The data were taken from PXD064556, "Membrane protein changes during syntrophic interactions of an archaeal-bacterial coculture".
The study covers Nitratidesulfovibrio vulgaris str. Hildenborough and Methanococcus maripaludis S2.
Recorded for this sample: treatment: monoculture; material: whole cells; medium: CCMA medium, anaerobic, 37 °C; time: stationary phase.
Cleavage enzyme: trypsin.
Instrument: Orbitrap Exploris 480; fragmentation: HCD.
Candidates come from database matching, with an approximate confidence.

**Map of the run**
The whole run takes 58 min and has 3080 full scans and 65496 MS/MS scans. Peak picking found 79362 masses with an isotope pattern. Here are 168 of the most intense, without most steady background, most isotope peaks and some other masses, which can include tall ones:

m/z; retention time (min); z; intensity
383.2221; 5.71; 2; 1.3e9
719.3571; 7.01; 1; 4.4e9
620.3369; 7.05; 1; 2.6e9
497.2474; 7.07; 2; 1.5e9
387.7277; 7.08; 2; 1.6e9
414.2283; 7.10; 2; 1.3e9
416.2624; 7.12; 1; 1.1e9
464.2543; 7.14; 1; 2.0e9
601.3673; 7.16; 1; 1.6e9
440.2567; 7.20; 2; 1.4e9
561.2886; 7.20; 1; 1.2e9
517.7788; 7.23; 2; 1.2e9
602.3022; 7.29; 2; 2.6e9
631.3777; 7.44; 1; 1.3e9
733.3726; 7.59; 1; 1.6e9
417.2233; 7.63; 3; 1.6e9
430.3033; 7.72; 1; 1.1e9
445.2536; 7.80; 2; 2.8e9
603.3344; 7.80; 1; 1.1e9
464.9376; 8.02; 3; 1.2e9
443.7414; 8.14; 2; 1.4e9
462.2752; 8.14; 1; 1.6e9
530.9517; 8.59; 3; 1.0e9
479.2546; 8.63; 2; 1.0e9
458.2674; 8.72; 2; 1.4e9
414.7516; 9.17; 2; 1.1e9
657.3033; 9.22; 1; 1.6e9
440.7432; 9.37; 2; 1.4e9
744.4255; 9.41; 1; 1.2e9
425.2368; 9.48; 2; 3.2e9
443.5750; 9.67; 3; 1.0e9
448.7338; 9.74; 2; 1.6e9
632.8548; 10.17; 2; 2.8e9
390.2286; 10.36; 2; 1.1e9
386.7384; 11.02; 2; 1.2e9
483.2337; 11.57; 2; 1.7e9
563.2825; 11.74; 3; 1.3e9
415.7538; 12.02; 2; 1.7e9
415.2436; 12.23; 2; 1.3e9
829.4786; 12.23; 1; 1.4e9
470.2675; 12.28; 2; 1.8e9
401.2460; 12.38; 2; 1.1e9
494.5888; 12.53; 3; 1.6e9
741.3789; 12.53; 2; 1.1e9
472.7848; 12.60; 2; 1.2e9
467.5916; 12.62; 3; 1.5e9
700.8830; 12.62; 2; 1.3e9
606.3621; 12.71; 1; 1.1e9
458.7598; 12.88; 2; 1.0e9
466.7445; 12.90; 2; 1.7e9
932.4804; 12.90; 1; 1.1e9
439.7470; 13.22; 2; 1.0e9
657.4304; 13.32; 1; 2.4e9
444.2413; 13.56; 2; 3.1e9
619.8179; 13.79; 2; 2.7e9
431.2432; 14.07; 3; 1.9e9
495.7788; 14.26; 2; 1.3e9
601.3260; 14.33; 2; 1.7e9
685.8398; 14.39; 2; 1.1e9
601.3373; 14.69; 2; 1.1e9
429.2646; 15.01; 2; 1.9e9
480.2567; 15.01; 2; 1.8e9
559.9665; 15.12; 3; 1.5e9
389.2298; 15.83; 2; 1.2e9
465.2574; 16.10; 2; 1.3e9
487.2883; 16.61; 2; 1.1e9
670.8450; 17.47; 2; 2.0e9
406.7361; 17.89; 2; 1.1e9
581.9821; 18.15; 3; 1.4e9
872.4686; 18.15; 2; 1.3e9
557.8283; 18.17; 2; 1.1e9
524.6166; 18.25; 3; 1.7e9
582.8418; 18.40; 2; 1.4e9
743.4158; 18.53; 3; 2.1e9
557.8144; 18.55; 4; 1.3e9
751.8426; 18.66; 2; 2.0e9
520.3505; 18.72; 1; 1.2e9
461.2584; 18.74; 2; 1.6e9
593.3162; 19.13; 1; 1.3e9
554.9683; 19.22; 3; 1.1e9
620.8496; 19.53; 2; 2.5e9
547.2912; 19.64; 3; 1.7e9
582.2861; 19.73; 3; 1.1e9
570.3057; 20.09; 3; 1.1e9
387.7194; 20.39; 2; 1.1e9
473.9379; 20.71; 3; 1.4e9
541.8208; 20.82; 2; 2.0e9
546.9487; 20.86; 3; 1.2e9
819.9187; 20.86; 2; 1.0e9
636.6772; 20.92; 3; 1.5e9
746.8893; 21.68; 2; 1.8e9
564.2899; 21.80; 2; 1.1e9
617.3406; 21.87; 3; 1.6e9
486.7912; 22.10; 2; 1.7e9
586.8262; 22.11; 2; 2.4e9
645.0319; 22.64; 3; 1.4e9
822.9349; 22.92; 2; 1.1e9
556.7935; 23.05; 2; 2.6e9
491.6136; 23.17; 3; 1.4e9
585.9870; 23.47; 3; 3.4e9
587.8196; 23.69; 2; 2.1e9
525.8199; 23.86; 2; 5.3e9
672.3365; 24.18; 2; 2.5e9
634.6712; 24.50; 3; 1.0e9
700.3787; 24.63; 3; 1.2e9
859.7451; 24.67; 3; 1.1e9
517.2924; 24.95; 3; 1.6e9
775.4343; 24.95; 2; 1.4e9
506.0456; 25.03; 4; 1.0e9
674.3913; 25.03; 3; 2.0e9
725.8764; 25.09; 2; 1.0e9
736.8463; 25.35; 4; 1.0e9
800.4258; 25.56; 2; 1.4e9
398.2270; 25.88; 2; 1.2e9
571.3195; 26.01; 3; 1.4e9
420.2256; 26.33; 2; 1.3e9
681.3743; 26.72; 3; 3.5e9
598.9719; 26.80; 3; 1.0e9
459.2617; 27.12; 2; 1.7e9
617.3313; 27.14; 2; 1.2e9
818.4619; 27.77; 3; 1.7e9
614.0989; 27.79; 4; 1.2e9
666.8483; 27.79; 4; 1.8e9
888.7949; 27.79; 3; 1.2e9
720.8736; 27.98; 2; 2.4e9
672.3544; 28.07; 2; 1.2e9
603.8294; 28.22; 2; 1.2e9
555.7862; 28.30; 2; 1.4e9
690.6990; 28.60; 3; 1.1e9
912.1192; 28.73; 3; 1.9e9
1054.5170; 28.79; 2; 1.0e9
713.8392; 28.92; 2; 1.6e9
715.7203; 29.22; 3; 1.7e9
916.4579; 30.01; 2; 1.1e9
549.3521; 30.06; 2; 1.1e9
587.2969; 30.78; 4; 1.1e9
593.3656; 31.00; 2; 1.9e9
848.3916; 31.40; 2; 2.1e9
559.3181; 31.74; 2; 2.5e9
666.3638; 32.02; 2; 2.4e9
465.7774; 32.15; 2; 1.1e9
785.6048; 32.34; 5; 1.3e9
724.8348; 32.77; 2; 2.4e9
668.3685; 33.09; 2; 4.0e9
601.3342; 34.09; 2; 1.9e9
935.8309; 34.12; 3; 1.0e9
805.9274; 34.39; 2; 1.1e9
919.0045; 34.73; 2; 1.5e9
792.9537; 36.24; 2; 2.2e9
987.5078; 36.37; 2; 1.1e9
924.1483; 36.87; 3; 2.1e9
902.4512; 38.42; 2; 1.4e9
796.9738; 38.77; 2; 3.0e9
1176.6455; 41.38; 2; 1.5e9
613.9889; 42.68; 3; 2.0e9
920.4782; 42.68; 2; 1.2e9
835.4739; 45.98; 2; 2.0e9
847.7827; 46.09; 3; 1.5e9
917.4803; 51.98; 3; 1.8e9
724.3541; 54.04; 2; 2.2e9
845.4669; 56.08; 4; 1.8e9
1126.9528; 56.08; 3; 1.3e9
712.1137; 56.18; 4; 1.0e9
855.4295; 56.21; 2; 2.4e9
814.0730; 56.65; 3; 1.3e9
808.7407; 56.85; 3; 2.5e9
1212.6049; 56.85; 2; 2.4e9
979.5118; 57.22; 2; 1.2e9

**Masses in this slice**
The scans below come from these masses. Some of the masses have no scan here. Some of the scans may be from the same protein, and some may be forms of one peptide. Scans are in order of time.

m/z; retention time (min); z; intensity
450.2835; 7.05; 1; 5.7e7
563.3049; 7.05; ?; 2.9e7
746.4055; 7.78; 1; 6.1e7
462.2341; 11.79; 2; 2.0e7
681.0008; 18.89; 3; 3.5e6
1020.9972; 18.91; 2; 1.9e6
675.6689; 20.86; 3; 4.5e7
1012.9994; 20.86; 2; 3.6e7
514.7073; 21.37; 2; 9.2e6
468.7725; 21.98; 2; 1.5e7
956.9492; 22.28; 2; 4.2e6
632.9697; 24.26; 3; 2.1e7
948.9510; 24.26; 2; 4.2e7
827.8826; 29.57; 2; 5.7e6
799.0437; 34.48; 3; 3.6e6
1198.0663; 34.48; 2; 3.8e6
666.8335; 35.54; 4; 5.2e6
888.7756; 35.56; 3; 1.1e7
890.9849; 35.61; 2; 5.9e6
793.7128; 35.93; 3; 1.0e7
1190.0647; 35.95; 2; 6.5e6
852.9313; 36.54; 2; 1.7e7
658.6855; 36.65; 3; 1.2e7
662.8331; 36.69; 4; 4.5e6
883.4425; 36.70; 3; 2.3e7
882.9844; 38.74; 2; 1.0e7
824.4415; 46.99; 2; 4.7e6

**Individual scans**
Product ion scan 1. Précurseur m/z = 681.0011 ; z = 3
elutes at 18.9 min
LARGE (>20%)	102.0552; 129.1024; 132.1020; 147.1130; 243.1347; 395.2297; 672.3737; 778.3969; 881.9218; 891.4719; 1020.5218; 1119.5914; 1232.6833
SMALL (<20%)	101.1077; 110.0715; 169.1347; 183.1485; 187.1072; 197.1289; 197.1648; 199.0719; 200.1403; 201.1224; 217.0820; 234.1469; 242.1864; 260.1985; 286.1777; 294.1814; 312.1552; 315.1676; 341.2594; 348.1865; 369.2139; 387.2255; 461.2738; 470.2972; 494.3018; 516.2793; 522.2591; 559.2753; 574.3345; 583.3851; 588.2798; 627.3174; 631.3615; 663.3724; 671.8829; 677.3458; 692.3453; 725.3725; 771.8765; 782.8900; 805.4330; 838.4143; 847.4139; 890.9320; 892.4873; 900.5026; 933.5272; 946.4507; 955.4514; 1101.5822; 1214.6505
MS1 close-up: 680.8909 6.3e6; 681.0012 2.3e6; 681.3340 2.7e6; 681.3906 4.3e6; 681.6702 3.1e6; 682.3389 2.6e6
Annotated peaks:
y1+ +L 132.1020
b10++ 627.3174
b12++ +PV 725.3725
b13++ +D 782.8900
b14++ +E 847.4139
b15++ +S 890.9320
b16++ +E 955.4514
y2-H2O+ 243.1347
b14-H2O++ 838.4143
b15-H2O++ 881.9218
b16-H2O++ 946.4507
a1+ 101.1077
immonium E 102.0552
Best hit: KNKDM[Oxidation]EYKVTPVDESEL
Match probability: 90%
Protein: Uncharacterized protein (MMP0884, Q6LYV3)
Likely interfering peptide: KIVEITSELNSK/2 at m/z 680.89, with y1+ 147.1130, y2+ 234.1469, b2+ 242.1864, b3+ 341.2594, y4+ 461.2738, b4+ 470.2972, b5+ 583.3851, y6+ 677.3458, y7+ 778.3969, b8+ 900.5026, y9+ 1020.5218, y10+ 1119.5914, y11+ 1232.6833

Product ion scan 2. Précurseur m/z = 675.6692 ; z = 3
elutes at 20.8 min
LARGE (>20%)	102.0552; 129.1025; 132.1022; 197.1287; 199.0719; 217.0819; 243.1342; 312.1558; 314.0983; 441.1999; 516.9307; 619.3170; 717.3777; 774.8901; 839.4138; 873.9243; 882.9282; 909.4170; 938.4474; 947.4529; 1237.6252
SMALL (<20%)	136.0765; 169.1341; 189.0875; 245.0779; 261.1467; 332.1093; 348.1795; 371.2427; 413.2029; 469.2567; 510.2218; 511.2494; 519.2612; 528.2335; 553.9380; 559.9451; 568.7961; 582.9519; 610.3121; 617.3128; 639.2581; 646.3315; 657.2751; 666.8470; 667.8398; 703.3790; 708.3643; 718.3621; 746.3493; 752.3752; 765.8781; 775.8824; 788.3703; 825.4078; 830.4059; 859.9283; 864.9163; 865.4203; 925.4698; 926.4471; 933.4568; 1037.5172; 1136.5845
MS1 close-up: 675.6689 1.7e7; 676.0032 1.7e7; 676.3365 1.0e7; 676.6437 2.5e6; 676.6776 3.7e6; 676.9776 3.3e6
Relative to scan 1, this peptide measures about 16.00 Da lighter. The peaks in common include that scan's y1+. Shifted by that mass, divided by the ion's charge: that scan's b10++ to 619.3170, b12++ to 717.3777, b13++ to 774.8901, b14++ to 839.4138, b15++ to 882.9282.
Annotated peaks:
y1+ +L 132.1022
y2+ +E 261.1467
y3+ +S 348.1795
y7+ 788.3703
b3+ +KNK 371.2427
b5+ +DM 617.3128
b6+ +E 746.3493
b7+ +Y 909.4170
b8+ +K 1037.5172
b8++ 519.2612
b9+ +V 1136.5845
b9++ 568.7961
b10+ +T 1237.6252
b10++ 619.3170
b11++ +P 667.8398
b12++ +V 717.3777
b13++ +D 774.8901
b14++ +E 839.4138
b15++ +S 882.9282
b16++ +E 947.4529
y2-H2O+ 243.1342
b10-H2O++ 610.3121
b12-H2O++ 708.3643
b13-H2O++ 765.8781
b14-H2O++ 830.4059
b15-H2O++ 873.9243
b16-H2O++ 938.4474
a6+ 718.3621
internal PV-CO 169.1341
internal ES-CO 189.0875
internal PV 197.1287
internal ES-H2O 199.0719
internal ES 217.0819
internal DE 245.0779
internal PVD 312.1558
internal DES-H2O 314.0983
internal DES 332.1093
internal TPVD 413.2029
internal PVDE 441.1999
internal PVDES 528.2335
internal PVDESE 657.2751
immonium E 102.0552
immonium Y 136.0765
Best hit: KNKDMEYKVTPVDESEL
Match probability: 99%
Protein: Uncharacterized protein (MMP0884, Q6LYV3)

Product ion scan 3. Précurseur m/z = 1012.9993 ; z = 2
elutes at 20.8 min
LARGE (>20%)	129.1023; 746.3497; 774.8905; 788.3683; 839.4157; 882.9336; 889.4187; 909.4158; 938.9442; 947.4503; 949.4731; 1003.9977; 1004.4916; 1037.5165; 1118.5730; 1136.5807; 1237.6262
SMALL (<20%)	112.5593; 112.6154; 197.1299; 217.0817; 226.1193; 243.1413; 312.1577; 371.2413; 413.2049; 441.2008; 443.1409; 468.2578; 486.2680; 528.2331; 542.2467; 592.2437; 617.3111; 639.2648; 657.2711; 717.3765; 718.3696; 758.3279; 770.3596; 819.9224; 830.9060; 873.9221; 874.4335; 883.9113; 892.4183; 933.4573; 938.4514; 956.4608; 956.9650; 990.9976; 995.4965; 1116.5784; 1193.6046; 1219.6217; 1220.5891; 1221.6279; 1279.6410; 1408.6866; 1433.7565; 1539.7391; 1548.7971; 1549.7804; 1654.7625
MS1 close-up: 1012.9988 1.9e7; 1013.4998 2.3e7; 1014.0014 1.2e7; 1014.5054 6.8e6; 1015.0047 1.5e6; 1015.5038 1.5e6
The same neutral mass as scan 2, in a different charge state and at about the same time. Recurring here: scan 2's b9+, b10+, b12++, b13++, b14++, b15++, b16++ and y7+.
Annotated peaks:
y5+ 592.2437
y7+ +PV 788.3683
y8+ +T 889.4187
y10+ +KV 1116.5784
y11+ +Y 1279.6410
y12+ +E 1408.6866
y13+ +M 1539.7391
y13++ 770.3596
y14+ +D 1654.7625
b2+ +KN 243.1413
b3+ +K 371.2413
b4+ +D 486.2680
b5+ +M 617.3111
b6+ +E 746.3497
b7+ +Y 909.4158
b8+ +K 1037.5165
b9+ +V 1136.5807
b10+ +T 1237.6262
b12+ +PV 1433.7565
b12++ 717.3765
b13+ +D 1548.7971
b13++ 774.8905
b14++ +E 839.4157
b15++ +S 882.9336
b16++ +E 947.4503
b2-NH3+ 226.1193
b4-H2O+ 468.2578
b9-H2O+ 1118.5730
b10-H2O+ 1219.6217
b10-NH3+ 1220.5891
b14-NH3++ 830.9060
b15-H2O++ 873.9221
b16-H2O++ 938.4514
b16-NH3++ 938.9442
parent-H2O++ 1003.9977
parent-NH3++ 1004.4916
internal PV 197.1299
internal ES 217.0817
internal PVD 312.1577
internal TPVD 413.2049
internal PVDE 441.2008
internal PVDES 528.2331
internal PVDESE 657.2711
Best hit: KNKDMEYKVTPVDESEL
Match probability: 99%
Protein: Uncharacterized protein (MMP0884, Q6LYV3)

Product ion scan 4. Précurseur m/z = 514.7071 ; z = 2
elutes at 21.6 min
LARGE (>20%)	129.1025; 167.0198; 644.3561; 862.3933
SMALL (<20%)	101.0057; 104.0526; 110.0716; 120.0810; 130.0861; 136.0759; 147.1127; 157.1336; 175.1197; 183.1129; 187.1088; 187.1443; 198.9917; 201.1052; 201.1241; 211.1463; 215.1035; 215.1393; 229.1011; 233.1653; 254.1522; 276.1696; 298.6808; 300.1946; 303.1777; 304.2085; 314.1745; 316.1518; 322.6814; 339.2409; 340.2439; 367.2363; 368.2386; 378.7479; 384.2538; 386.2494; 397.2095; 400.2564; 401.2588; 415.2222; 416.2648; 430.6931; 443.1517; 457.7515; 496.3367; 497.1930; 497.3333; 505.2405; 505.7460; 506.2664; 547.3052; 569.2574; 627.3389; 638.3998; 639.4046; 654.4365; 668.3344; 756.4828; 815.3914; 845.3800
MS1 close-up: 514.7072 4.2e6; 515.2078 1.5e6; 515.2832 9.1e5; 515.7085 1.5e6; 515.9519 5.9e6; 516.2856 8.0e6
Annotated peaks: nothing assigned
Best hit: no reliable match

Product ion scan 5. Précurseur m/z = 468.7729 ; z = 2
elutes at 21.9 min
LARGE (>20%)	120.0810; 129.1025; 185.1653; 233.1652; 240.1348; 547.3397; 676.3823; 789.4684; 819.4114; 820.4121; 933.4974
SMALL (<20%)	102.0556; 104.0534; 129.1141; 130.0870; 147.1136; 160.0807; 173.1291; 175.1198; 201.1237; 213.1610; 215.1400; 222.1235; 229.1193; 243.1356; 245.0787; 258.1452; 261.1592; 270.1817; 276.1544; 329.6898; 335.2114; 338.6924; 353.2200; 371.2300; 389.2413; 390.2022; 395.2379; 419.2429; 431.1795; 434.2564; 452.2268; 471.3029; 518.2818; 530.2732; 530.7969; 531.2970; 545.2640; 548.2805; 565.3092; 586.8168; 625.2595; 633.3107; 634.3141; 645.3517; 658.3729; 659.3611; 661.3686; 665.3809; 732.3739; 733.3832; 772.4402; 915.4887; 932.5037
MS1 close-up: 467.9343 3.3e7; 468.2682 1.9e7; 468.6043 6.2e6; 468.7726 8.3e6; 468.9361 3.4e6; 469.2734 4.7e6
Annotated peaks:
y1+ +K 147.1136
y3+ +MR 434.2564
y4+ +L 547.3397
y5+ +E 676.3823
y5++ 338.6924
y6+ +L 789.4684
y6++ 395.2379
b2+ +FL 261.1592
b3+ +E 390.2022
y1-H2O+ 129.1025
y1-NH3+ 130.0870
y5-H2O+ 658.3729
y5-NH3+ 659.3611
y5-H2O++ 329.6898
y6-NH3+ 772.4402
a2+ 233.1652
internal LE-CO 215.1400
internal LE 243.1356
internal ELMR 530.2732
immonium E 102.0556
immonium M 104.0534
immonium F 120.0810
immonium R 129.1141
Best hit: FLELMRK
Match probability: 80%
Not ruled out: another sequence or form (prob. 20%)
Protein: Uncharacterized protein (MMP0884, Q6LYV3), if the peptide is right
Likely interfering peptide: LVEKISVDEIEK/3 at m/z 467.93, with b2+ 213.1610, y2+ 276.1544, y3+ 389.2413, y4+ 518.2818, y5+ 633.3107, y6+ 732.3739, y7+ 819.4114

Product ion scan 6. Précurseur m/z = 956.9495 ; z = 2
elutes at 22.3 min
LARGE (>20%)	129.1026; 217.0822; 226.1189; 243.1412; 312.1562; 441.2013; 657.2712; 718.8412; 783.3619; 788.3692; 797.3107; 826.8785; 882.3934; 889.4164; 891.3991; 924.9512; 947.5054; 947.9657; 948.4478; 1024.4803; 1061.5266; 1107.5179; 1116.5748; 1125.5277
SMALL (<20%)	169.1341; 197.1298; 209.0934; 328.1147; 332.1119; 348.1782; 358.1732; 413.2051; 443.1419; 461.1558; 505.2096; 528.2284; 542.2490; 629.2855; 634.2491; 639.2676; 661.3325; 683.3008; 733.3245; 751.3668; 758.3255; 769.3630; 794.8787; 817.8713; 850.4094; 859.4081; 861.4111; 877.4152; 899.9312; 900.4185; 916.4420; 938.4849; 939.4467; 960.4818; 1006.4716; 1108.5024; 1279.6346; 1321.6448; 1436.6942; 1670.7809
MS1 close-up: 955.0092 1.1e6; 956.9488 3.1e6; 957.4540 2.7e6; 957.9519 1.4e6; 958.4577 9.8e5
Compared with scan 1, the neutral mass is about 128.10 Da lighter. Shifted by that mass, divided by the ion's charge: that scan's b12++ to 661.3325 (b11++ here), b13++ to 718.8412 (b12++ here), b14++ to 783.3619 (b13++ here), b15++ to 826.8785 (b14++ here), b16++ to 891.3991 (b15++ here).
Annotated peaks:
y3+ +SEL 348.1782
y7+ 788.3692
y8+ +T 889.4164
y10+ +KV 1116.5748
y11+ +Y 1279.6346
y15++ 899.9312
b2+ +NK 243.1412
b3+ +D 358.1732
b4+ +M[Oxidation] 505.2096
b5+ +E 634.2491
b6+ +Y 797.3107
b8+ +KV 1024.4803
b9+ +T 1125.5277
b11+ +PV 1321.6448
b11++ 661.3325
b12+ +D 1436.6942
b12++ 718.8412
b13++ +E 783.3619
b14++ +S 826.8785
b15++ +E 891.3991
y13-H2O++ 769.3630
b2-NH3+ 226.1189
b7-CH4SO+ 861.4111
b8-CH4SO+ 960.4818
b8-H2O+ 1006.4716
b9-CH4SO+ 1061.5266
b9-H2O+ 1107.5179
b9-NH3+ 1108.5024
b14-H2O++ 817.8713
b15-H2O++ 882.3934
parent-CH4SO++ 924.9512
parent-NH3++ 948.4478
internal PV-CO 169.1341
internal PV 197.1298
internal ES 217.0822
internal PVD 312.1562
internal DES 332.1119
internal TPVD 413.2051
internal PVDE 441.2013
internal DESE 461.1558
internal PVDES 528.2284
internal PVDESE 657.2712
Best hit: NKDM[Oxidation]EYKVTPVDESEL
Match probability: 99%
Protein: Uncharacterized protein (MMP0884, Q6LYV3)

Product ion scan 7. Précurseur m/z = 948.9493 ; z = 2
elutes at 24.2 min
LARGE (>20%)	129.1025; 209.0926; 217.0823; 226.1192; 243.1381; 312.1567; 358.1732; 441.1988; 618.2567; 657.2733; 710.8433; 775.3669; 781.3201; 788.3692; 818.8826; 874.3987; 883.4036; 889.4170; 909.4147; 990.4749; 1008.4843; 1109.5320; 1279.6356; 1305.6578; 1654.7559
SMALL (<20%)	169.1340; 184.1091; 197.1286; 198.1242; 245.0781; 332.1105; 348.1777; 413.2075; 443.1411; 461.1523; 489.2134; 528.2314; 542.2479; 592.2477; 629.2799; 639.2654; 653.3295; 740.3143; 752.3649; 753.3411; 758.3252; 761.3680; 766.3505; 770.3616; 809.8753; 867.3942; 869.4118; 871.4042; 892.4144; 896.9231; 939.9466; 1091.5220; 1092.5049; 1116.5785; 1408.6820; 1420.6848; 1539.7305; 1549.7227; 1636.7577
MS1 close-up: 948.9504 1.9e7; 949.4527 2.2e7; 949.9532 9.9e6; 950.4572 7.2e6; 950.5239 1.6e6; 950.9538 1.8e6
Compared with scan 6, this peptide measures about 16.00 Da lighter. The peaks in common include that scan's b3+, y3+, y7+, y8+, y10+ and y11+. Shifted by that mass: scan 6's b4+ to 489.2134, b5+ to 618.2567, b6+ to 781.3201, b8+ to 1008.4843, b9+ to 1109.5320.
Annotated peaks:
y3+ +SEL 348.1777
y5+ +DE 592.2477
y7+ +PV 788.3692
y8+ +T 889.4170
y10+ +KV 1116.5785
y11+ +Y 1279.6356
y12+ +E 1408.6820
y13+ +M 1539.7305
y13++ 770.3616
y14+ +D 1654.7559
b3+ +NKD 358.1732
b4+ +M 489.2134
b5+ +E 618.2567
b6+ +Y 781.3201
b7+ +K 909.4147
b8+ +V 1008.4843
b9+ +T 1109.5320
b11+ +PV 1305.6578
b11++ 653.3295
b12+ +D 1420.6848
b12++ 710.8433
b13+ +E 1549.7227
b13++ 775.3669
b14+ +S 1636.7577
b14++ 818.8826
b15++ +E 883.4036
y8-H2O+ 871.4042
y13-H2O++ 761.3680
b2-NH3+ 226.1192
b8-H2O+ 990.4749
b9-H2O+ 1091.5220
b9-NH3+ 1092.5049
b14-H2O++ 809.8753
b15-H2O++ 874.3987
parent-H2O++ 939.9466
internal PV-CO 169.1340
internal PV 197.1286
internal ES 217.0823
internal DE 245.0781
internal PVD 312.1567
internal DES 332.1105
internal TPVD 413.2075
internal PVDE 441.1988
internal DESE 461.1523
internal PVDES 528.2314
internal PVDESE 657.2733
Best hit: NKDMEYKVTPVDESEL
Match probability: 99%
Protein: Uncharacterized protein (MMP0884, Q6LYV3)

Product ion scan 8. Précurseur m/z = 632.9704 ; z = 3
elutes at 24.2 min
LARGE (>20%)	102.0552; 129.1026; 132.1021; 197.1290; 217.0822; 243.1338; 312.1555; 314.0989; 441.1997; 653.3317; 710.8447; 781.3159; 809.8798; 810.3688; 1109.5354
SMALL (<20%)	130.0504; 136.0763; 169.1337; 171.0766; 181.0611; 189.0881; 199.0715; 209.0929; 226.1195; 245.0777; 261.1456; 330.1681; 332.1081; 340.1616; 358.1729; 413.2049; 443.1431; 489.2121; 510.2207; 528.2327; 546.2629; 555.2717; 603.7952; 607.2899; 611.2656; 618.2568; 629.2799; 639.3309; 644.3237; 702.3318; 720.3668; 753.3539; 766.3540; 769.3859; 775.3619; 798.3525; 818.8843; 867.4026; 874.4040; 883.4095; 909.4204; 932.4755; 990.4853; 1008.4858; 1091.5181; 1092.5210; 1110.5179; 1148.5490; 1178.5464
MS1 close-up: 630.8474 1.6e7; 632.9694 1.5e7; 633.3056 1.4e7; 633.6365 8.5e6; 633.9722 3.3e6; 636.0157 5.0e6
The same neutral mass as scan 7, at another charge and at about the same time. Shared peaks include scan 7's b7+, b8+, b9+, b11++, b12++, b13++, b14++ and b15++.
Annotated peaks:
y1+ +L 132.1021
y2+ +E 261.1456
b3+ +NKD 358.1729
b4+ +M 489.2121
b5+ +E 618.2568
b6+ +Y 781.3159
b7+ +K 909.4204
b8+ +V 1008.4858
b9+ +T 1109.5354
b9++ 555.2717
b10++ +P 603.7952
b11++ +V 653.3317
b12++ +D 710.8447
b13++ +E 775.3619
b14++ +S 818.8843
b15++ +E 883.4095
y2-H2O+ 243.1338
y3-H2O+ 330.1681
b2-NH3+ 226.1195
b3-H2O+ 340.1616
b3-NH3++ 171.0766
b8-H2O+ 990.4853
b9-H2O+ 1091.5181
b9-NH3+ 1092.5210
b9-H2O++ 546.2629
b11-H2O++ 644.3237
b12-NH3++ 702.3318
b13-H2O++ 766.3540
b14-H2O++ 809.8798
b14-NH3++ 810.3688
b15-H2O++ 874.4040
internal PV-CO 169.1337
internal ES-CO 189.0881
internal PV 197.1290
internal ES-H2O 199.0715
internal ES 217.0822
internal DE 245.0777
internal PVD 312.1555
internal DES-H2O 314.0989
internal DES 332.1081
internal TPVD 413.2049
internal PVDE 441.1997
internal PVDES 528.2327
immonium E 102.0552
immonium Y 136.0763
Best hit: NKDMEYKVTPVDESEL
Match probability: 99%
Protein: Uncharacterized protein (MMP0884, Q6LYV3)

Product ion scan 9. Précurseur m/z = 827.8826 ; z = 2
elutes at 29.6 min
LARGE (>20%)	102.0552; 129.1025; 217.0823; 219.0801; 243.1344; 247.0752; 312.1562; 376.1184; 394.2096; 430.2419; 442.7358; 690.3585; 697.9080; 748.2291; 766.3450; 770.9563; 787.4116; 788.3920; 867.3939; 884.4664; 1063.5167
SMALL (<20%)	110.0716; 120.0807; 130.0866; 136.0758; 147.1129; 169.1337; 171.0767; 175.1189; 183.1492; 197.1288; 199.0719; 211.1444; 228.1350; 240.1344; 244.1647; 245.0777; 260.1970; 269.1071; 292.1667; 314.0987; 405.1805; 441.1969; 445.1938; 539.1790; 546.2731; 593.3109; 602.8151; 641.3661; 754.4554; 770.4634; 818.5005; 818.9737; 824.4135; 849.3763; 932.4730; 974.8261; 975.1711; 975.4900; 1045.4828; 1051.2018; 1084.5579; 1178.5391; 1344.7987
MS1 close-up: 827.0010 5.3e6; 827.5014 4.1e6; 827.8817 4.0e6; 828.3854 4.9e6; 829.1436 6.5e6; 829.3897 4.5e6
Against scan 7, the neutral mass is about 242.13 Da lighter. Shifted by that mass: scan 7's b4+ to 247.0752 (b2+ here), b5+ to 376.1184 (b3+ here), b6+ to 539.1790 (b4+ here), b8+ to 766.3450 (b6+ here), b9+ to 867.3939 (b7+ here).
Annotated peaks:
b2+ +DM 247.0752
b3+ +E 376.1184
b4+ +Y 539.1790
b6+ +KV 766.3450
b7+ +T 867.3939
b9+ +PV 1063.5167
b10+ +D 1178.5391
y2-H2O+ 243.1344
b7-H2O+ 849.3763
a2+ 219.0801
internal PVD 312.1562
internal PVDE 441.1969
immonium E 102.0552
immonium Y 136.0758
Best hit: DMEYKVTPVDESEL
Match probability: 99%
Protein: Uncharacterized protein (MMP0884, Q6LYV3)

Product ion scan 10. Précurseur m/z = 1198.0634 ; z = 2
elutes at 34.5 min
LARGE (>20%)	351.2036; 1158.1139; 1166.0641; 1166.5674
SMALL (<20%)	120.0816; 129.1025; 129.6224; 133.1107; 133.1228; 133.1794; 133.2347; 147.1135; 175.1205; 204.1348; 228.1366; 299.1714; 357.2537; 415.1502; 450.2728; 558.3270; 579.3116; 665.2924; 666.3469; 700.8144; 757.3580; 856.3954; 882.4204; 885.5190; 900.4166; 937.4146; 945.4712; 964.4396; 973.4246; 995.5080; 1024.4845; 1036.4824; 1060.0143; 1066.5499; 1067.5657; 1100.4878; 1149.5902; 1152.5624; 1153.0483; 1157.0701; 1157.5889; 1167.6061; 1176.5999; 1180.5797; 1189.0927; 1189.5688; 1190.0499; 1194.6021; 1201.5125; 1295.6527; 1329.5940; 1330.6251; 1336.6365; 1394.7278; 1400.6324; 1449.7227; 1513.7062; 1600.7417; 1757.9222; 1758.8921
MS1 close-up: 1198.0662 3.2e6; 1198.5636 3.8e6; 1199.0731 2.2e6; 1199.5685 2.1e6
Annotated peaks:
y1+ +K 147.1135
y2+ +G 204.1348
y3+ +F 351.2036
y4+ +V 450.2728
y5+ +E 579.3116
y6+ +S 666.3469
y8+ +SE 882.4204
y9+ +L 995.5080
y10+ +A 1066.5499
y11+ +Q 1194.6021
y12+ +T 1295.6527
y13+ +V 1394.7278
y18++ 1060.0143
b8+ 1100.4878
b9+ +T 1201.5125
b10+ +Q 1329.5940
b10++ 665.2924
b11+ +A 1400.6324
b11++ 700.8144
b12+ +L 1513.7062
b12++ 757.3580
b13+ +S 1600.7417
b16++ +ESE 973.4246
y1-H2O+ 129.1025
y11-H2O+ 1176.5999
b7-CH4SO+ 937.4146
b8-CH4SO+ 1036.4824
b14-H2O++ 856.3954
b16-H2O++ 964.4396
parent-CH4SO++ 1166.0641
parent-NH3++ 1189.5688
immonium F 120.0816
parent-CH4SO++ 13C 1166.5674
Best hit: M[Oxidation]EEERFYVTQALSESEVFGK
Match probability: 99%
Protein: Uncharacterized protein (MMP0884, Q6LYV3)

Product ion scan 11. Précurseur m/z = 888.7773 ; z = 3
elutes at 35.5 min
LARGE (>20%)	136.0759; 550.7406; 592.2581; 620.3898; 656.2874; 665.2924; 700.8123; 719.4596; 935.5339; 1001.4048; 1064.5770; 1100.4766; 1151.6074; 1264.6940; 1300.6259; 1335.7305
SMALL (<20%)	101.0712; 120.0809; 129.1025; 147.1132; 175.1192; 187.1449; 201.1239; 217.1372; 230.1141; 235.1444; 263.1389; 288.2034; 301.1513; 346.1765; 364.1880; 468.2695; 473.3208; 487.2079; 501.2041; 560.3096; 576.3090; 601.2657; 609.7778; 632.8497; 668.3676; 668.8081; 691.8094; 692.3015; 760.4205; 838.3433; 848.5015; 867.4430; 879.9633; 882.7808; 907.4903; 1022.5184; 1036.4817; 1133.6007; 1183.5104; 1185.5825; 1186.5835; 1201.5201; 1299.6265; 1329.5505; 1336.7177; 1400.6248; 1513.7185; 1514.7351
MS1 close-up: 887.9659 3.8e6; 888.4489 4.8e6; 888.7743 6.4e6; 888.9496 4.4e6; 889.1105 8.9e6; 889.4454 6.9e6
Against scan 10, the neutral mass is about 269.20 Da heavier. The peaks in common include scan 10's b8+, b9+, b10++, b11+ and b11++. Moved by the same mass: that scan's y2+ to 473.3208 (y4+ here), y3+ to 620.3898 (y5+ here), y4+ to 719.4596 (y6+ here), y5+ to 848.5015 (y7+ here), y6+ to 935.5339 (y8+ here).
Annotated peaks:
y1+ +R 175.1192
y2+ +L 288.2034
y4+ +GK 473.3208
y5+ +F 620.3898
y6+ +V 719.4596
y7+ +E 848.5015
y8+ +S 935.5339
y8++ 468.2695
y9+ +E 1064.5770
y10+ +S 1151.6074
y10++ 576.3090
y11+ +L 1264.6940
y11++ 632.8497
y12+ +A 1335.7305
y12++ 668.3676
b6+ 838.3433
b7+ +Y 1001.4048
b7++ 501.2041
b8+ +V 1100.4766
b8++ 550.7406
b9+ +T 1201.5201
b9++ 601.2657
b10++ +Q 665.2924
b11+ +A 1400.6248
b11++ 700.8123
y10-H2O+ 1133.6007
b8-CH4SO+ 1036.4817
b9-H2O+ 1183.5104
b9-H2O++ 592.2581
b10-H2O++ 656.2874
b11-H2O++ 691.8094
b11-NH3++ 692.3015
parent-CH4SO+++ 867.4430
internal VT 201.1239
internal TQ 230.1141
internal YV-CO 235.1444
internal YV 263.1389
internal TQA 301.1513
internal YVT-H2O 346.1765
internal YVT 364.1880
immonium Q 101.0712
immonium F 120.0809
immonium Y 136.0759
Best hit: M[Oxidation]EEERFYVTQALSESEVFGKLR
Match probability: 99%
Protein: Uncharacterized protein (MMP0884, Q6LYV3)

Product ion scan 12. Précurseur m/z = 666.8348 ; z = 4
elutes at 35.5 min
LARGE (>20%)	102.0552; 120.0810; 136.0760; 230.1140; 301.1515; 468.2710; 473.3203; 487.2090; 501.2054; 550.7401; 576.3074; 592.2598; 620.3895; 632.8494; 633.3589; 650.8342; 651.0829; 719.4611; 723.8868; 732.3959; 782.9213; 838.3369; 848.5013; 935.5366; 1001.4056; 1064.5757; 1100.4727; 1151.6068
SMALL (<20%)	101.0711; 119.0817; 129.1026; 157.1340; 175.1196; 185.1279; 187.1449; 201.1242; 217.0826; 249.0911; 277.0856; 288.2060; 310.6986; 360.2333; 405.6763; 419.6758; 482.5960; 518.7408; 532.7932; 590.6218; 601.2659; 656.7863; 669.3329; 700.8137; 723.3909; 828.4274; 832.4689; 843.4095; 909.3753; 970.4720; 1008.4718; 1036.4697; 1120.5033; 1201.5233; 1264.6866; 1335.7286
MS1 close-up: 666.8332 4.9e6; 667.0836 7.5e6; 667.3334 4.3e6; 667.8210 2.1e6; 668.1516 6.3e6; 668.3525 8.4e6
The same neutral mass as scan 11, in a different charge state and at about the same time. The peaks in common include scan 11's y8+, y8++, y9+, y10+, y10++, y11+, y11++ and y12+.
Annotated peaks:
y1+ +R 175.1196
y2+ +L 288.2060
y4+ +GK 473.3203
y5+ +F 620.3895
y5++ 310.6986
y6+ +V 719.4611
y6++ 360.2333
y7+ +E 848.5013
y8+ +S 935.5366
y8++ 468.2710
y9+ +E 1064.5757
y9++ 532.7932
y10+ +S 1151.6068
y10++ 576.3074
y11+ +L 1264.6866
y11++ 632.8494
y12+ +A 1335.7286
y13++ +Q 732.3959
y14++ +T 782.9213
b2+ +M[Oxidation]E 277.0856
b6+ 838.3369
b6++ 419.6758
b7+ +Y 1001.4056
b7++ 501.2054
b8+ +V 1100.4727
b8++ 550.7401
b9+ +T 1201.5233
b9++ 601.2659
b11++ +QA 700.8137
y13-H2O++ 723.3909
y13-NH3++ 723.8868
b8-CH4SO+ 1036.4697
b9-H2O++ 592.2598
b10-NH3++ 656.7863
a2+ 249.0911
parent-CH4SO++++ 650.8342
internal AL-CO 157.1340
internal AL 185.1279
internal VT 201.1242
internal SE 217.0826
internal TQ 230.1140
internal TQA 301.1515
immonium Q 101.0711
immonium E 102.0552
immonium F 120.0810
immonium Y 136.0760
parent-CH4SO++++ 13C 651.0829
Best hit: M[Oxidation]EEERFYVTQALSESEVFGKLR
Match probability: 99%
Protein: Uncharacterized protein (MMP0884, Q6LYV3)

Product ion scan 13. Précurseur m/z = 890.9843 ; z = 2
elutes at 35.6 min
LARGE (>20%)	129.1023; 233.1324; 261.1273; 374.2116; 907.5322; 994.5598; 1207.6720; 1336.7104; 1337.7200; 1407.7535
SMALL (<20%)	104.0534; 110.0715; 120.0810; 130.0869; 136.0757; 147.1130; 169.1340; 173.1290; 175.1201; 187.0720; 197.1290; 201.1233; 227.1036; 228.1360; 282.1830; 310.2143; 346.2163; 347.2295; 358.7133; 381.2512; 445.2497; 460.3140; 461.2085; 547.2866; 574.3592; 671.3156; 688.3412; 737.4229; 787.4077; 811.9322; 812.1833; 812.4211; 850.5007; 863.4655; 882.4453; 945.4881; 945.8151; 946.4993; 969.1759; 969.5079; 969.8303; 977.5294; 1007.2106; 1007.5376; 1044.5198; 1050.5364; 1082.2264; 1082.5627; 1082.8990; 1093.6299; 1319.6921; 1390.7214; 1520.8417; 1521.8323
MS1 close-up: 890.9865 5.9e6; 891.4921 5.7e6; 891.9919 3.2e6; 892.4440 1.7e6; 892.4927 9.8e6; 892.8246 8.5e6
Annotated peaks:
y1+ +K 147.1130
y3+ +TV 347.2295
y4+ +L 460.3140
y5+ +N 574.3592
y6+ +Y 737.4229
y7+ +L 850.5007
y8+ +G 907.5322
y9+ +S 994.5598
y10+ +V 1093.6299
y11+ +N 1207.6720
y12+ +E 1336.7104
y13+ +A 1407.7535
y14+ +I 1520.8417
b2+ +M[Oxidation]L 261.1273
b3+ +I 374.2116
b4+ +A 445.2497
b6+ +EN 688.3412
b7+ +V 787.4077
y1-H2O+ 129.1023
y1-NH3+ 130.0869
y9-NH3+ 977.5294
y12-NH3+ 1319.6921
y13-NH3+ 1390.7214
b2-CH4SO+ 197.1290
b3-CH4SO+ 310.2143
b4-CH4SO+ 381.2512
b6-NH3+ 671.3156
a2+ 233.1324
a3+ 346.2163
internal TV-CO 173.1290
internal TV 201.1233
internal NL 228.1360
immonium M 104.0534
immonium Y 136.0757
y12+ 13C 1337.7200
y14+ 13C 1521.8323
Best hit: M[Oxidation]LIAENVSGLYNLTVK
Match probability: 99%
Protein: Uncharacterized protein (MMP0884, Q6LYV3)

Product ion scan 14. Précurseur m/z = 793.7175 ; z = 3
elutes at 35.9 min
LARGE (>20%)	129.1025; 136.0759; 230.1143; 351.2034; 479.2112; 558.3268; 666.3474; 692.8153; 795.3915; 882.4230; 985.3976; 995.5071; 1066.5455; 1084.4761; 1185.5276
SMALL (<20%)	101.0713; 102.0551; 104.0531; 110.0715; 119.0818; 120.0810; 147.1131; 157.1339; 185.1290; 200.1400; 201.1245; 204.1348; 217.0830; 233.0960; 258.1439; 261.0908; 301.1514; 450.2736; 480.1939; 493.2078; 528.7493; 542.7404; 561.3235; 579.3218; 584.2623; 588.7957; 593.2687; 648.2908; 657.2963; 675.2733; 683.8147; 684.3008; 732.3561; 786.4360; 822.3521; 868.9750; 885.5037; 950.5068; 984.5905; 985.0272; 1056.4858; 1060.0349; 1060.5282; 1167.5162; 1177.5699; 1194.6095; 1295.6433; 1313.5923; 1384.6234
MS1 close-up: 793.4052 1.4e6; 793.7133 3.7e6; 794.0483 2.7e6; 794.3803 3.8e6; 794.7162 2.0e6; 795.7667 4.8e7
Compared with scan 10, this peptide measures about 15.98 Da lighter. The peaks in common include that scan's y5+, y6+, y8+, y9+, y10+, y11+, y12+ and y18++. Moved by the same mass, divided by the ion's charge: that scan's b9+ to 1185.5276, b10+ to 1313.5923, b10++ to 657.2963, b11+ to 1384.6234, b11++ to 692.8153.
Annotated peaks:
y1+ +K 147.1131
y2+ +G 204.1348
y3+ +F 351.2034
y4+ +V 450.2736
y5+ +E 579.3218
y6+ +S 666.3474
y7+ +E 795.3915
y8+ +S 882.4230
y9+ +L 995.5071
y10+ +A 1066.5455
y11+ +Q 1194.6095
y12+ +T 1295.6433
y18++ 1060.0349
b2+ +ME 261.0908
b5+ +EER 675.2733
b6+ +F 822.3521
b7++ +Y 493.2078
b8+ +V 1084.4761
b8++ 542.7404
b9+ +T 1185.5276
b9++ 593.2687
b10+ +Q 1313.5923
b10++ 657.2963
b11+ +A 1384.6234
b11++ 692.8153
y1-H2O+ 129.1025
y11-NH3+ 1177.5699
y11-H2O++ 588.7957
b9-H2O+ 1167.5162
b9-H2O++ 584.2623
b10-H2O++ 648.2908
b11-H2O++ 683.8147
b11-NH3++ 684.3008
a2+ 233.0960
a8+ 1056.4858
internal AL-CO 157.1339
internal AL 185.1290
internal VT 201.1245
internal SE 217.0830
internal TQ 230.1143
internal TQA 301.1514
immonium Q 101.0713
immonium E 102.0551
immonium M 104.0531
immonium F 120.0810
immonium Y 136.0759
y18++ 13C 1060.5282
Best hit: MEEERFYVTQALSESEVFGK
Match probability: 99%
Protein: Uncharacterized protein (MMP0884, Q6LYV3)

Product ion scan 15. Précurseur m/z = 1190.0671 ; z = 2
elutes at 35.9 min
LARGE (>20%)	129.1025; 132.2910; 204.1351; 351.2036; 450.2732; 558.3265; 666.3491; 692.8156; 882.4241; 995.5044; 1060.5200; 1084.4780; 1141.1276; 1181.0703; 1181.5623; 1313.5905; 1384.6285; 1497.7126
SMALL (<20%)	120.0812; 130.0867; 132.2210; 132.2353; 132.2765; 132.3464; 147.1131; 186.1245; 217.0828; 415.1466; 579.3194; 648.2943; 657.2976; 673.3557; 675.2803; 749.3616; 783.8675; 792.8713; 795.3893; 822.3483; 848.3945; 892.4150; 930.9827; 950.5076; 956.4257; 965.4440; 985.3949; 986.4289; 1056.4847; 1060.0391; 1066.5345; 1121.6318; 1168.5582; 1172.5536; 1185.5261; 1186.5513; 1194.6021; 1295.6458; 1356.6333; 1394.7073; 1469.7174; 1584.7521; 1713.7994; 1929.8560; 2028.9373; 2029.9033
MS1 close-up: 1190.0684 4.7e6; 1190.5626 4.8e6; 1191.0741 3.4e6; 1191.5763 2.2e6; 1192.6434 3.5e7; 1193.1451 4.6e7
Same neutral mass as scan 14, in a different charge state and at about the same time. Shared peaks include that scan's y6+, y7+, y8+, y9+, y10+, y11+, y12+ and y18++.
Annotated peaks:
y1+ +K 147.1131
y2+ +G 204.1351
y3+ +F 351.2036
y4+ +V 450.2732
y5+ +E 579.3194
y6+ +S 666.3491
y7+ +E 795.3893
y8+ +S 882.4241
y9+ +L 995.5044
y10+ +A 1066.5345
y11+ +Q 1194.6021
y12+ +T 1295.6458
y13+ +V 1394.7073
y16++ +RFY 930.9827
y18++ +EE 1060.0391
b5+ 675.2803
b6+ +F 822.3483
b8+ +YV 1084.4780
b9+ +T 1185.5261
b10+ +Q 1313.5905
b10++ 657.2976
b11+ +A 1384.6285
b11++ 692.8156
b12+ +L 1497.7126
b12++ 749.3616
b13+ +S 1584.7521
b13++ 792.8713
b14+ +E 1713.7994
b16+ +SE 1929.8560
b16++ 965.4440
b17+ +V 2028.9373
y1-H2O+ 129.1025
y1-NH3+ 130.0867
y2-H2O+ 186.1245
b10-H2O++ 648.2943
b13-H2O++ 783.8675
b14-H2O++ 848.3945
b16-H2O++ 956.4257
a8+ 1056.4847
a11+ 1356.6333
a12+ 1469.7174
parent-H2O++ 1181.0703
parent-NH3++ 1181.5623
internal SE 217.0828
immonium F 120.0812
Best hit: MEEERFYVTQALSESEVFGK
Match probability: 99%
Protein: Uncharacterized protein (MMP0884, Q6LYV3)

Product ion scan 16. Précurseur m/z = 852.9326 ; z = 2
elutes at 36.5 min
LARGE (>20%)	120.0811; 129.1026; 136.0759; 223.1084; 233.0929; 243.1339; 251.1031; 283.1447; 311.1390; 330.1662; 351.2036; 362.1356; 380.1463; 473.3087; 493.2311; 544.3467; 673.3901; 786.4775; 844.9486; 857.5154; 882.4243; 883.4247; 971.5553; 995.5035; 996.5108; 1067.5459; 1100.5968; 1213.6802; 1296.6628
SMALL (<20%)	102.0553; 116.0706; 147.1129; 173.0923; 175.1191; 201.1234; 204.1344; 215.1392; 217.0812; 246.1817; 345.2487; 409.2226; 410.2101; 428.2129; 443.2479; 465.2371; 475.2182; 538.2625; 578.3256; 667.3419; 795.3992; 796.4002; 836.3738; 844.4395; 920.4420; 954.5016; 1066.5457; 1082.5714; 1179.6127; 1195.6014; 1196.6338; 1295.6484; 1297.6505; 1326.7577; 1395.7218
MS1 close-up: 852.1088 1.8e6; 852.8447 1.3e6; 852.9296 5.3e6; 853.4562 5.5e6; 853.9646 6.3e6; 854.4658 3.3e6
Relative to scan 15, this peptide measures about 674.27 Da lighter. The peaks in common include that scan's y1+, y2+, y3+, y7+, y8+, y9+, y10+ and y12+. Shifted by that mass: scan 15's b8+ to 410.2101 (b3+ here).
Annotated peaks:
y1+ +K 147.1129
y2+ +G 204.1344
y3+ +F 351.2036
y7+ 795.3992
y8+ +S 882.4243
y9+ +L 995.5035
y10+ +A 1066.5457
y12+ +TQ 1295.6484
b2+ +FY 311.1390
b3+ +V 410.2101
y1-H2O+ 129.1026
a2+ 283.1447
internal LSE 330.1662
immonium E 102.0553
immonium F 120.0811
immonium Y 136.0759
Best hit: FYVTQALSESEVFGK
Match probability: 99%
Protein: Uncharacterized protein (MMP0884, Q6LYV3)

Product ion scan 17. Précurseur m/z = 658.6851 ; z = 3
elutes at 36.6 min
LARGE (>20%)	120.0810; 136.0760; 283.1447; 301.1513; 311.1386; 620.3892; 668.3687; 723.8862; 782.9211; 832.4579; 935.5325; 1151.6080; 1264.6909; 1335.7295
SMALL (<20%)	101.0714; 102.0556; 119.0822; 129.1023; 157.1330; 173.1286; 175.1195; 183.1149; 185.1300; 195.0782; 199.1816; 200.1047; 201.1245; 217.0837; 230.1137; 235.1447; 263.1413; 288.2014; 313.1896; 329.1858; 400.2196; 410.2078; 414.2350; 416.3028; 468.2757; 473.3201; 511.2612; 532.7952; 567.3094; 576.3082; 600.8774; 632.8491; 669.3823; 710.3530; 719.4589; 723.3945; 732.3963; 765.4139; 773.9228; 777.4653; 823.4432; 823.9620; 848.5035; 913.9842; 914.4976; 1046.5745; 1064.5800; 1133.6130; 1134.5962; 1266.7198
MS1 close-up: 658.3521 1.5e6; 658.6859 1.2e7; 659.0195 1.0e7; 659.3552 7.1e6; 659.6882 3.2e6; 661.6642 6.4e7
Compared with scan 16, the neutral mass is about 269.18 Da heavier. Shared peaks include scan 16's b2+ and b3+. Shifted by that mass: that scan's y1+ to 416.3028 (y3+ here), y2+ to 473.3201 (y4+ here), y3+ to 620.3892 (y5+ here), y7+ to 1064.5800 (y9+ here), y8+ to 1151.6080 (y10+ here).
Annotated peaks:
y1+ +R 175.1195
y2+ +L 288.2014
y3+ +K 416.3028
y4+ +G 473.3201
y5+ +F 620.3892
y6+ +V 719.4589
y7+ +E 848.5035
y8+ +S 935.5325
y8++ 468.2757
y9+ +E 1064.5800
y9++ 532.7952
y10+ +S 1151.6080
y10++ 576.3082
y11+ +L 1264.6909
y11++ 632.8491
y12+ +A 1335.7295
y12++ 668.3687
y13++ +Q 732.3963
y14++ +T 782.9211
y15++ +V 832.4579
y16++ +Y 913.9842
b2+ +FY 311.1386
b3+ +V 410.2078
b4+ +T 511.2612
b6+ +QA 710.3530
b7+ +L 823.4432
y9-H2O+ 1046.5745
y13-H2O++ 723.3945
y13-NH3++ 723.8862
y14-H2O++ 773.9228
a2+ 283.1447
internal AL-CO 157.1330
internal VT-CO 173.1286
internal VT-H2O 183.1149
internal AL 185.1300
internal QA 200.1047
internal VT 201.1245
internal SE 217.0837
internal TQ 230.1137
internal YV-CO 235.1447
internal YV 263.1413
internal TQA 301.1513
internal QAL 313.1896
internal VTQA 400.2196
internal TQAL 414.2350
immonium Q 101.0714
immonium E 102.0556
immonium F 120.0810
immonium Y 136.0760
Best hit: FYVTQALSESEVFGKLR
Match probability: 99%
Protein: Uncharacterized protein (MMP0884, Q6LYV3)

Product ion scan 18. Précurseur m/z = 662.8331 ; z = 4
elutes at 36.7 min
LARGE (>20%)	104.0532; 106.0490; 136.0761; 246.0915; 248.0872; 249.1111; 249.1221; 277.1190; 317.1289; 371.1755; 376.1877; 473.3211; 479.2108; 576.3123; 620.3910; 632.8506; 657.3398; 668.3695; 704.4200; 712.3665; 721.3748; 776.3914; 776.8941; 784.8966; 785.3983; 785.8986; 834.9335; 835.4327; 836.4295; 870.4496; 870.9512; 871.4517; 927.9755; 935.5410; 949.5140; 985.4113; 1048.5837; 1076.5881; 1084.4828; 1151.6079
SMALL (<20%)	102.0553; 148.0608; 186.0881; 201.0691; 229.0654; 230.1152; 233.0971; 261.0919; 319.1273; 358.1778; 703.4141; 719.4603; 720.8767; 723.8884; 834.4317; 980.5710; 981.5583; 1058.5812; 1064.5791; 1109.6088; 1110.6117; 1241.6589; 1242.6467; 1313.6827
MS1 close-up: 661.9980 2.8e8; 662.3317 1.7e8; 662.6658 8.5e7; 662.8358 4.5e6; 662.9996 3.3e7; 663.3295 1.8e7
Relative to scan 11, this peptide measures about 16.01 Da lighter. Shared peaks include scan 11's y5+, y6+, y8+, y9+, y10+, y10++, y11++ and y12++. Shifted by that mass: scan 11's b7+ to 985.4113, b8+ to 1084.4828.
Annotated peaks:
y4+ 473.3211
y5+ +F 620.3910
y6+ +V 719.4603
y8+ +SE 935.5410
y9+ +E 1064.5791
y10+ +S 1151.6079
y10++ 576.3123
y11++ +L 632.8506
y12++ +A 668.3695
b2+ +ME 261.0919
b7+ 985.4113
b8+ +V 1084.4828
y13-NH3++ 723.8884
a2+ 233.0971
internal EVF-H2O 358.1778
internal EVF 376.1877
immonium E 102.0553
immonium M 104.0532
immonium Y 136.0761
Best hit: MEEERFYVTQALSESEVFGKLR
Match probability: 99%
Protein: Uncharacterized protein (MMP0884, Q6LYV3)

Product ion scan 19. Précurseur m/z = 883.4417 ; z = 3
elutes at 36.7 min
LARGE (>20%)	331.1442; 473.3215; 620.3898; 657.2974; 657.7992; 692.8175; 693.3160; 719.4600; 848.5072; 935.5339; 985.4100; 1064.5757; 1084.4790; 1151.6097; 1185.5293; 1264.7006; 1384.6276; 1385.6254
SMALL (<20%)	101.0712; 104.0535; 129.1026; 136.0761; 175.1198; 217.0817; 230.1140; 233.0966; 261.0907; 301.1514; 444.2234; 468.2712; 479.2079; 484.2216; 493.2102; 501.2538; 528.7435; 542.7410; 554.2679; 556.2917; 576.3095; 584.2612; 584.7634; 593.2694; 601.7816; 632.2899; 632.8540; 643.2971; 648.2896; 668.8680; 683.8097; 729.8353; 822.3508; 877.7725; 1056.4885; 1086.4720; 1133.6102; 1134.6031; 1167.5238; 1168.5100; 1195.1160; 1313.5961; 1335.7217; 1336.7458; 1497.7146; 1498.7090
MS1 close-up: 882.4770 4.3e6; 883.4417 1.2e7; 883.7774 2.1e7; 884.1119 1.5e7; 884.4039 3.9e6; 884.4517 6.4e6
Same neutral mass as scan 18, in a different charge state and at about the same time. Recurring here: scan 18's y4+, y5+, y6+, y8+, y9+, y10+, y10++ and y11++.
Annotated peaks:
y1+ +R 175.1198
y4+ +GKL 473.3215
y5+ +F 620.3898
y6+ +V 719.4600
y7+ +E 848.5072
y8+ +S 935.5339
y8++ 468.2712
y9+ +E 1064.5757
y10+ +S 1151.6097
y10++ 576.3095
y11+ +L 1264.7006
y11++ 632.8540
y12+ +A 1335.7217
b2+ +ME 261.0907
b6+ 822.3508
b7+ +Y 985.4100
b7++ 493.2102
b8+ +V 1084.4790
b8++ 542.7410
b9+ +T 1185.5293
b9++ 593.2694
b10+ +Q 1313.5961
b10++ 657.2974
b11+ +A 1384.6276
b11++ 692.8175
b12+ +L 1497.7146
y10-H2O+ 1133.6102
b9-H2O+ 1167.5238
b9-NH3+ 1168.5100
b9-H2O++ 584.2612
b10-H2O++ 648.2896
b11-H2O++ 683.8097
a2+ 233.0966
a8+ 1056.4885
parent-NH3+++ 877.7725
internal SE 217.0817
internal TQ 230.1140
internal TQA 301.1514
immonium Q 101.0712
immonium M 104.0535
immonium Y 136.0761
b9-H2O++ 13C 584.7634
b10++ 13C 657.7992
b11++ 13C 693.3160
b11+ 13C 1385.6254
b12+ 13C 1498.7090
Best hit: MEEERFYVTQALSESEVFGKLR
Match probability: 99%
Protein: Uncharacterized protein (MMP0884, Q6LYV3)

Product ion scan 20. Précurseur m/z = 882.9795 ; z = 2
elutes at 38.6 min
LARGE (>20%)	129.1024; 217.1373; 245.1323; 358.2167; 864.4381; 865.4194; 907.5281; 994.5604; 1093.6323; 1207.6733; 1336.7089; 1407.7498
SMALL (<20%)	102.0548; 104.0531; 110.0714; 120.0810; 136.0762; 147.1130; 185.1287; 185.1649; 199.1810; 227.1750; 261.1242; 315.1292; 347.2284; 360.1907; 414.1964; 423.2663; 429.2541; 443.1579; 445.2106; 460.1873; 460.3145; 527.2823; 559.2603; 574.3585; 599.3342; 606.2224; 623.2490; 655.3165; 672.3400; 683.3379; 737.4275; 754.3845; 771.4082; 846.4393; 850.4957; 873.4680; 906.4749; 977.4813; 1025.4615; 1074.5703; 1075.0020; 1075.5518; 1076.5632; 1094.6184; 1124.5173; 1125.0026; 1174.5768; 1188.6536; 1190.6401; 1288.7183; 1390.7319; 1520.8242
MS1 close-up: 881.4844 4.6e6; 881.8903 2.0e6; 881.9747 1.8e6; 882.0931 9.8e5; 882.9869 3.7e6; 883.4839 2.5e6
Relative to scan 13, the neutral mass is about 16.01 Da lighter. The peaks in common include that scan's y6+, y8+, y9+, y10+, y11+, y12+, y13+ and y14+. Moved by the same mass: scan 13's b6+ to 672.3400, b7+ to 771.4082.
Annotated peaks:
y1+ +K 147.1130
y3+ +TV 347.2284
y4+ +L 460.3145
y5+ +N 574.3585
y6+ +Y 737.4275
y8+ +GL 907.5281
y9+ +S 994.5604
y10+ +V 1093.6323
y11+ +N 1207.6733
y12+ +E 1336.7089
y13+ +A 1407.7498
y14+ +I 1520.8242
b2+ +ML 245.1323
b3+ +I 358.2167
b4+ +A 429.2541
b6+ +EN 672.3400
b7+ +V 771.4082
y1-H2O+ 129.1024
y11-NH3+ 1190.6401
y13-NH3+ 1390.7319
b6-NH3+ 655.3165
b7-NH3+ 754.3845
b11-NH3+ 1174.5768
a2+ 217.1373
internal IA 185.1287
internal LI-CO 199.1810
internal LI 227.1750
internal AEN 315.1292
internal AENV 414.1964
immonium E 102.0548
immonium M 104.0531
immonium Y 136.0762
Best hit: MLIAENVSGLYNLTVK
Match probability: 90%
Protein: Uncharacterized protein (MMP0884, Q6LYV3)

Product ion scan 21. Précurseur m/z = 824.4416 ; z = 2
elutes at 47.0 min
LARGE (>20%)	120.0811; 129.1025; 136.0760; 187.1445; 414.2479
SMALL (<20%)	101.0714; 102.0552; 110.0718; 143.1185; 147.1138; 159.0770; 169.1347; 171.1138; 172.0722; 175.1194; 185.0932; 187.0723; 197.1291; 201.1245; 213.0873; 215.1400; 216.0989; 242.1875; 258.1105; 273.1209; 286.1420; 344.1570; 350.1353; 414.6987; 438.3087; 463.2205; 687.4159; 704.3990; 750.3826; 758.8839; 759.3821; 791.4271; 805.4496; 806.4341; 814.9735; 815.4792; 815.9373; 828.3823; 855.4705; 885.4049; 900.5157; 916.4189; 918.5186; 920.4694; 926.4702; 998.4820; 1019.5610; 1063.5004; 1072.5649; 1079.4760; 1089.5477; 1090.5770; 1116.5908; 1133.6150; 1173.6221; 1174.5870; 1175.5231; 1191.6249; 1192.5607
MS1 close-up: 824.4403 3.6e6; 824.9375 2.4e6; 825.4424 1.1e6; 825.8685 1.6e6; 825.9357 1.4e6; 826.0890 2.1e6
Annotated peaks: nothing assigned
Best hit: none found

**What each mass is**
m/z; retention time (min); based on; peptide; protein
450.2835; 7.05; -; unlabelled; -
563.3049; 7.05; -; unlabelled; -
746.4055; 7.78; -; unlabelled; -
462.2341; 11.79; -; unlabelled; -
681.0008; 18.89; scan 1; KNKDM[Oxidation]EYKVTPVDESEL; Uncharacterized protein (Q6LYV3)
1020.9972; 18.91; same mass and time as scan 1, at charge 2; KNKDM[Oxidation]EYKVTPVDESEL; Uncharacterized protein (Q6LYV3)
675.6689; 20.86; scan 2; KNKDMEYKVTPVDESEL; Uncharacterized protein (Q6LYV3)
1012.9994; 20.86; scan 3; KNKDMEYKVTPVDESEL; Uncharacterized protein (Q6LYV3)
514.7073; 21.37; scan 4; unlabelled; -
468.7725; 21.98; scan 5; FLELMRK (uncertain); Uncharacterized protein (Q6LYV3), if the peptide is right
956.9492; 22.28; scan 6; NKDM[Oxidation]EYKVTPVDESEL; Uncharacterized protein (Q6LYV3)
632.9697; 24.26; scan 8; NKDMEYKVTPVDESEL; Uncharacterized protein (Q6LYV3)
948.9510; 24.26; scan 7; NKDMEYKVTPVDESEL; Uncharacterized protein (Q6LYV3)
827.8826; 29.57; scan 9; DMEYKVTPVDESEL; Uncharacterized protein (Q6LYV3)
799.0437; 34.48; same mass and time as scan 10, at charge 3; M[Oxidation]EEERFYVTQALSESEVFGK; Uncharacterized protein (Q6LYV3)
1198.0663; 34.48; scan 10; M[Oxidation]EEERFYVTQALSESEVFGK; Uncharacterized protein (Q6LYV3)
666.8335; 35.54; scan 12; M[Oxidation]EEERFYVTQALSESEVFGKLR; Uncharacterized protein (Q6LYV3)
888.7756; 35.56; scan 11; M[Oxidation]EEERFYVTQALSESEVFGKLR; Uncharacterized protein (Q6LYV3)
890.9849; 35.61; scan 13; M[Oxidation]LIAENVSGLYNLTVK; Uncharacterized protein (Q6LYV3)
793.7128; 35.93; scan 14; MEEERFYVTQALSESEVFGK; Uncharacterized protein (Q6LYV3)
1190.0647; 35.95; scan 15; MEEERFYVTQALSESEVFGK; Uncharacterized protein (Q6LYV3)
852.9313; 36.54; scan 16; FYVTQALSESEVFGK; Uncharacterized protein (Q6LYV3)
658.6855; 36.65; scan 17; FYVTQALSESEVFGKLR; Uncharacterized protein (Q6LYV3)
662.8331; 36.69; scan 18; MEEERFYVTQALSESEVFGKLR; Uncharacterized protein (Q6LYV3)
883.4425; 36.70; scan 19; MEEERFYVTQALSESEVFGKLR; Uncharacterized protein (Q6LYV3)
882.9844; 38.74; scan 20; MLIAENVSGLYNLTVK; Uncharacterized protein (Q6LYV3)
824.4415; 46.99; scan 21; unlabelled; -

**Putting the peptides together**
- Scans 1, 2, 3, 6, 7, 8, 9, 10, 11, 12, 13, 14, 15, 16, 17, 18, 19 and 20: 8 peptides of Uncharacterized protein (MMP0884, Q6LYV3). These scans cover residues 1-38 and 149-165 of its 165 residues. Scan 5 may belong here too.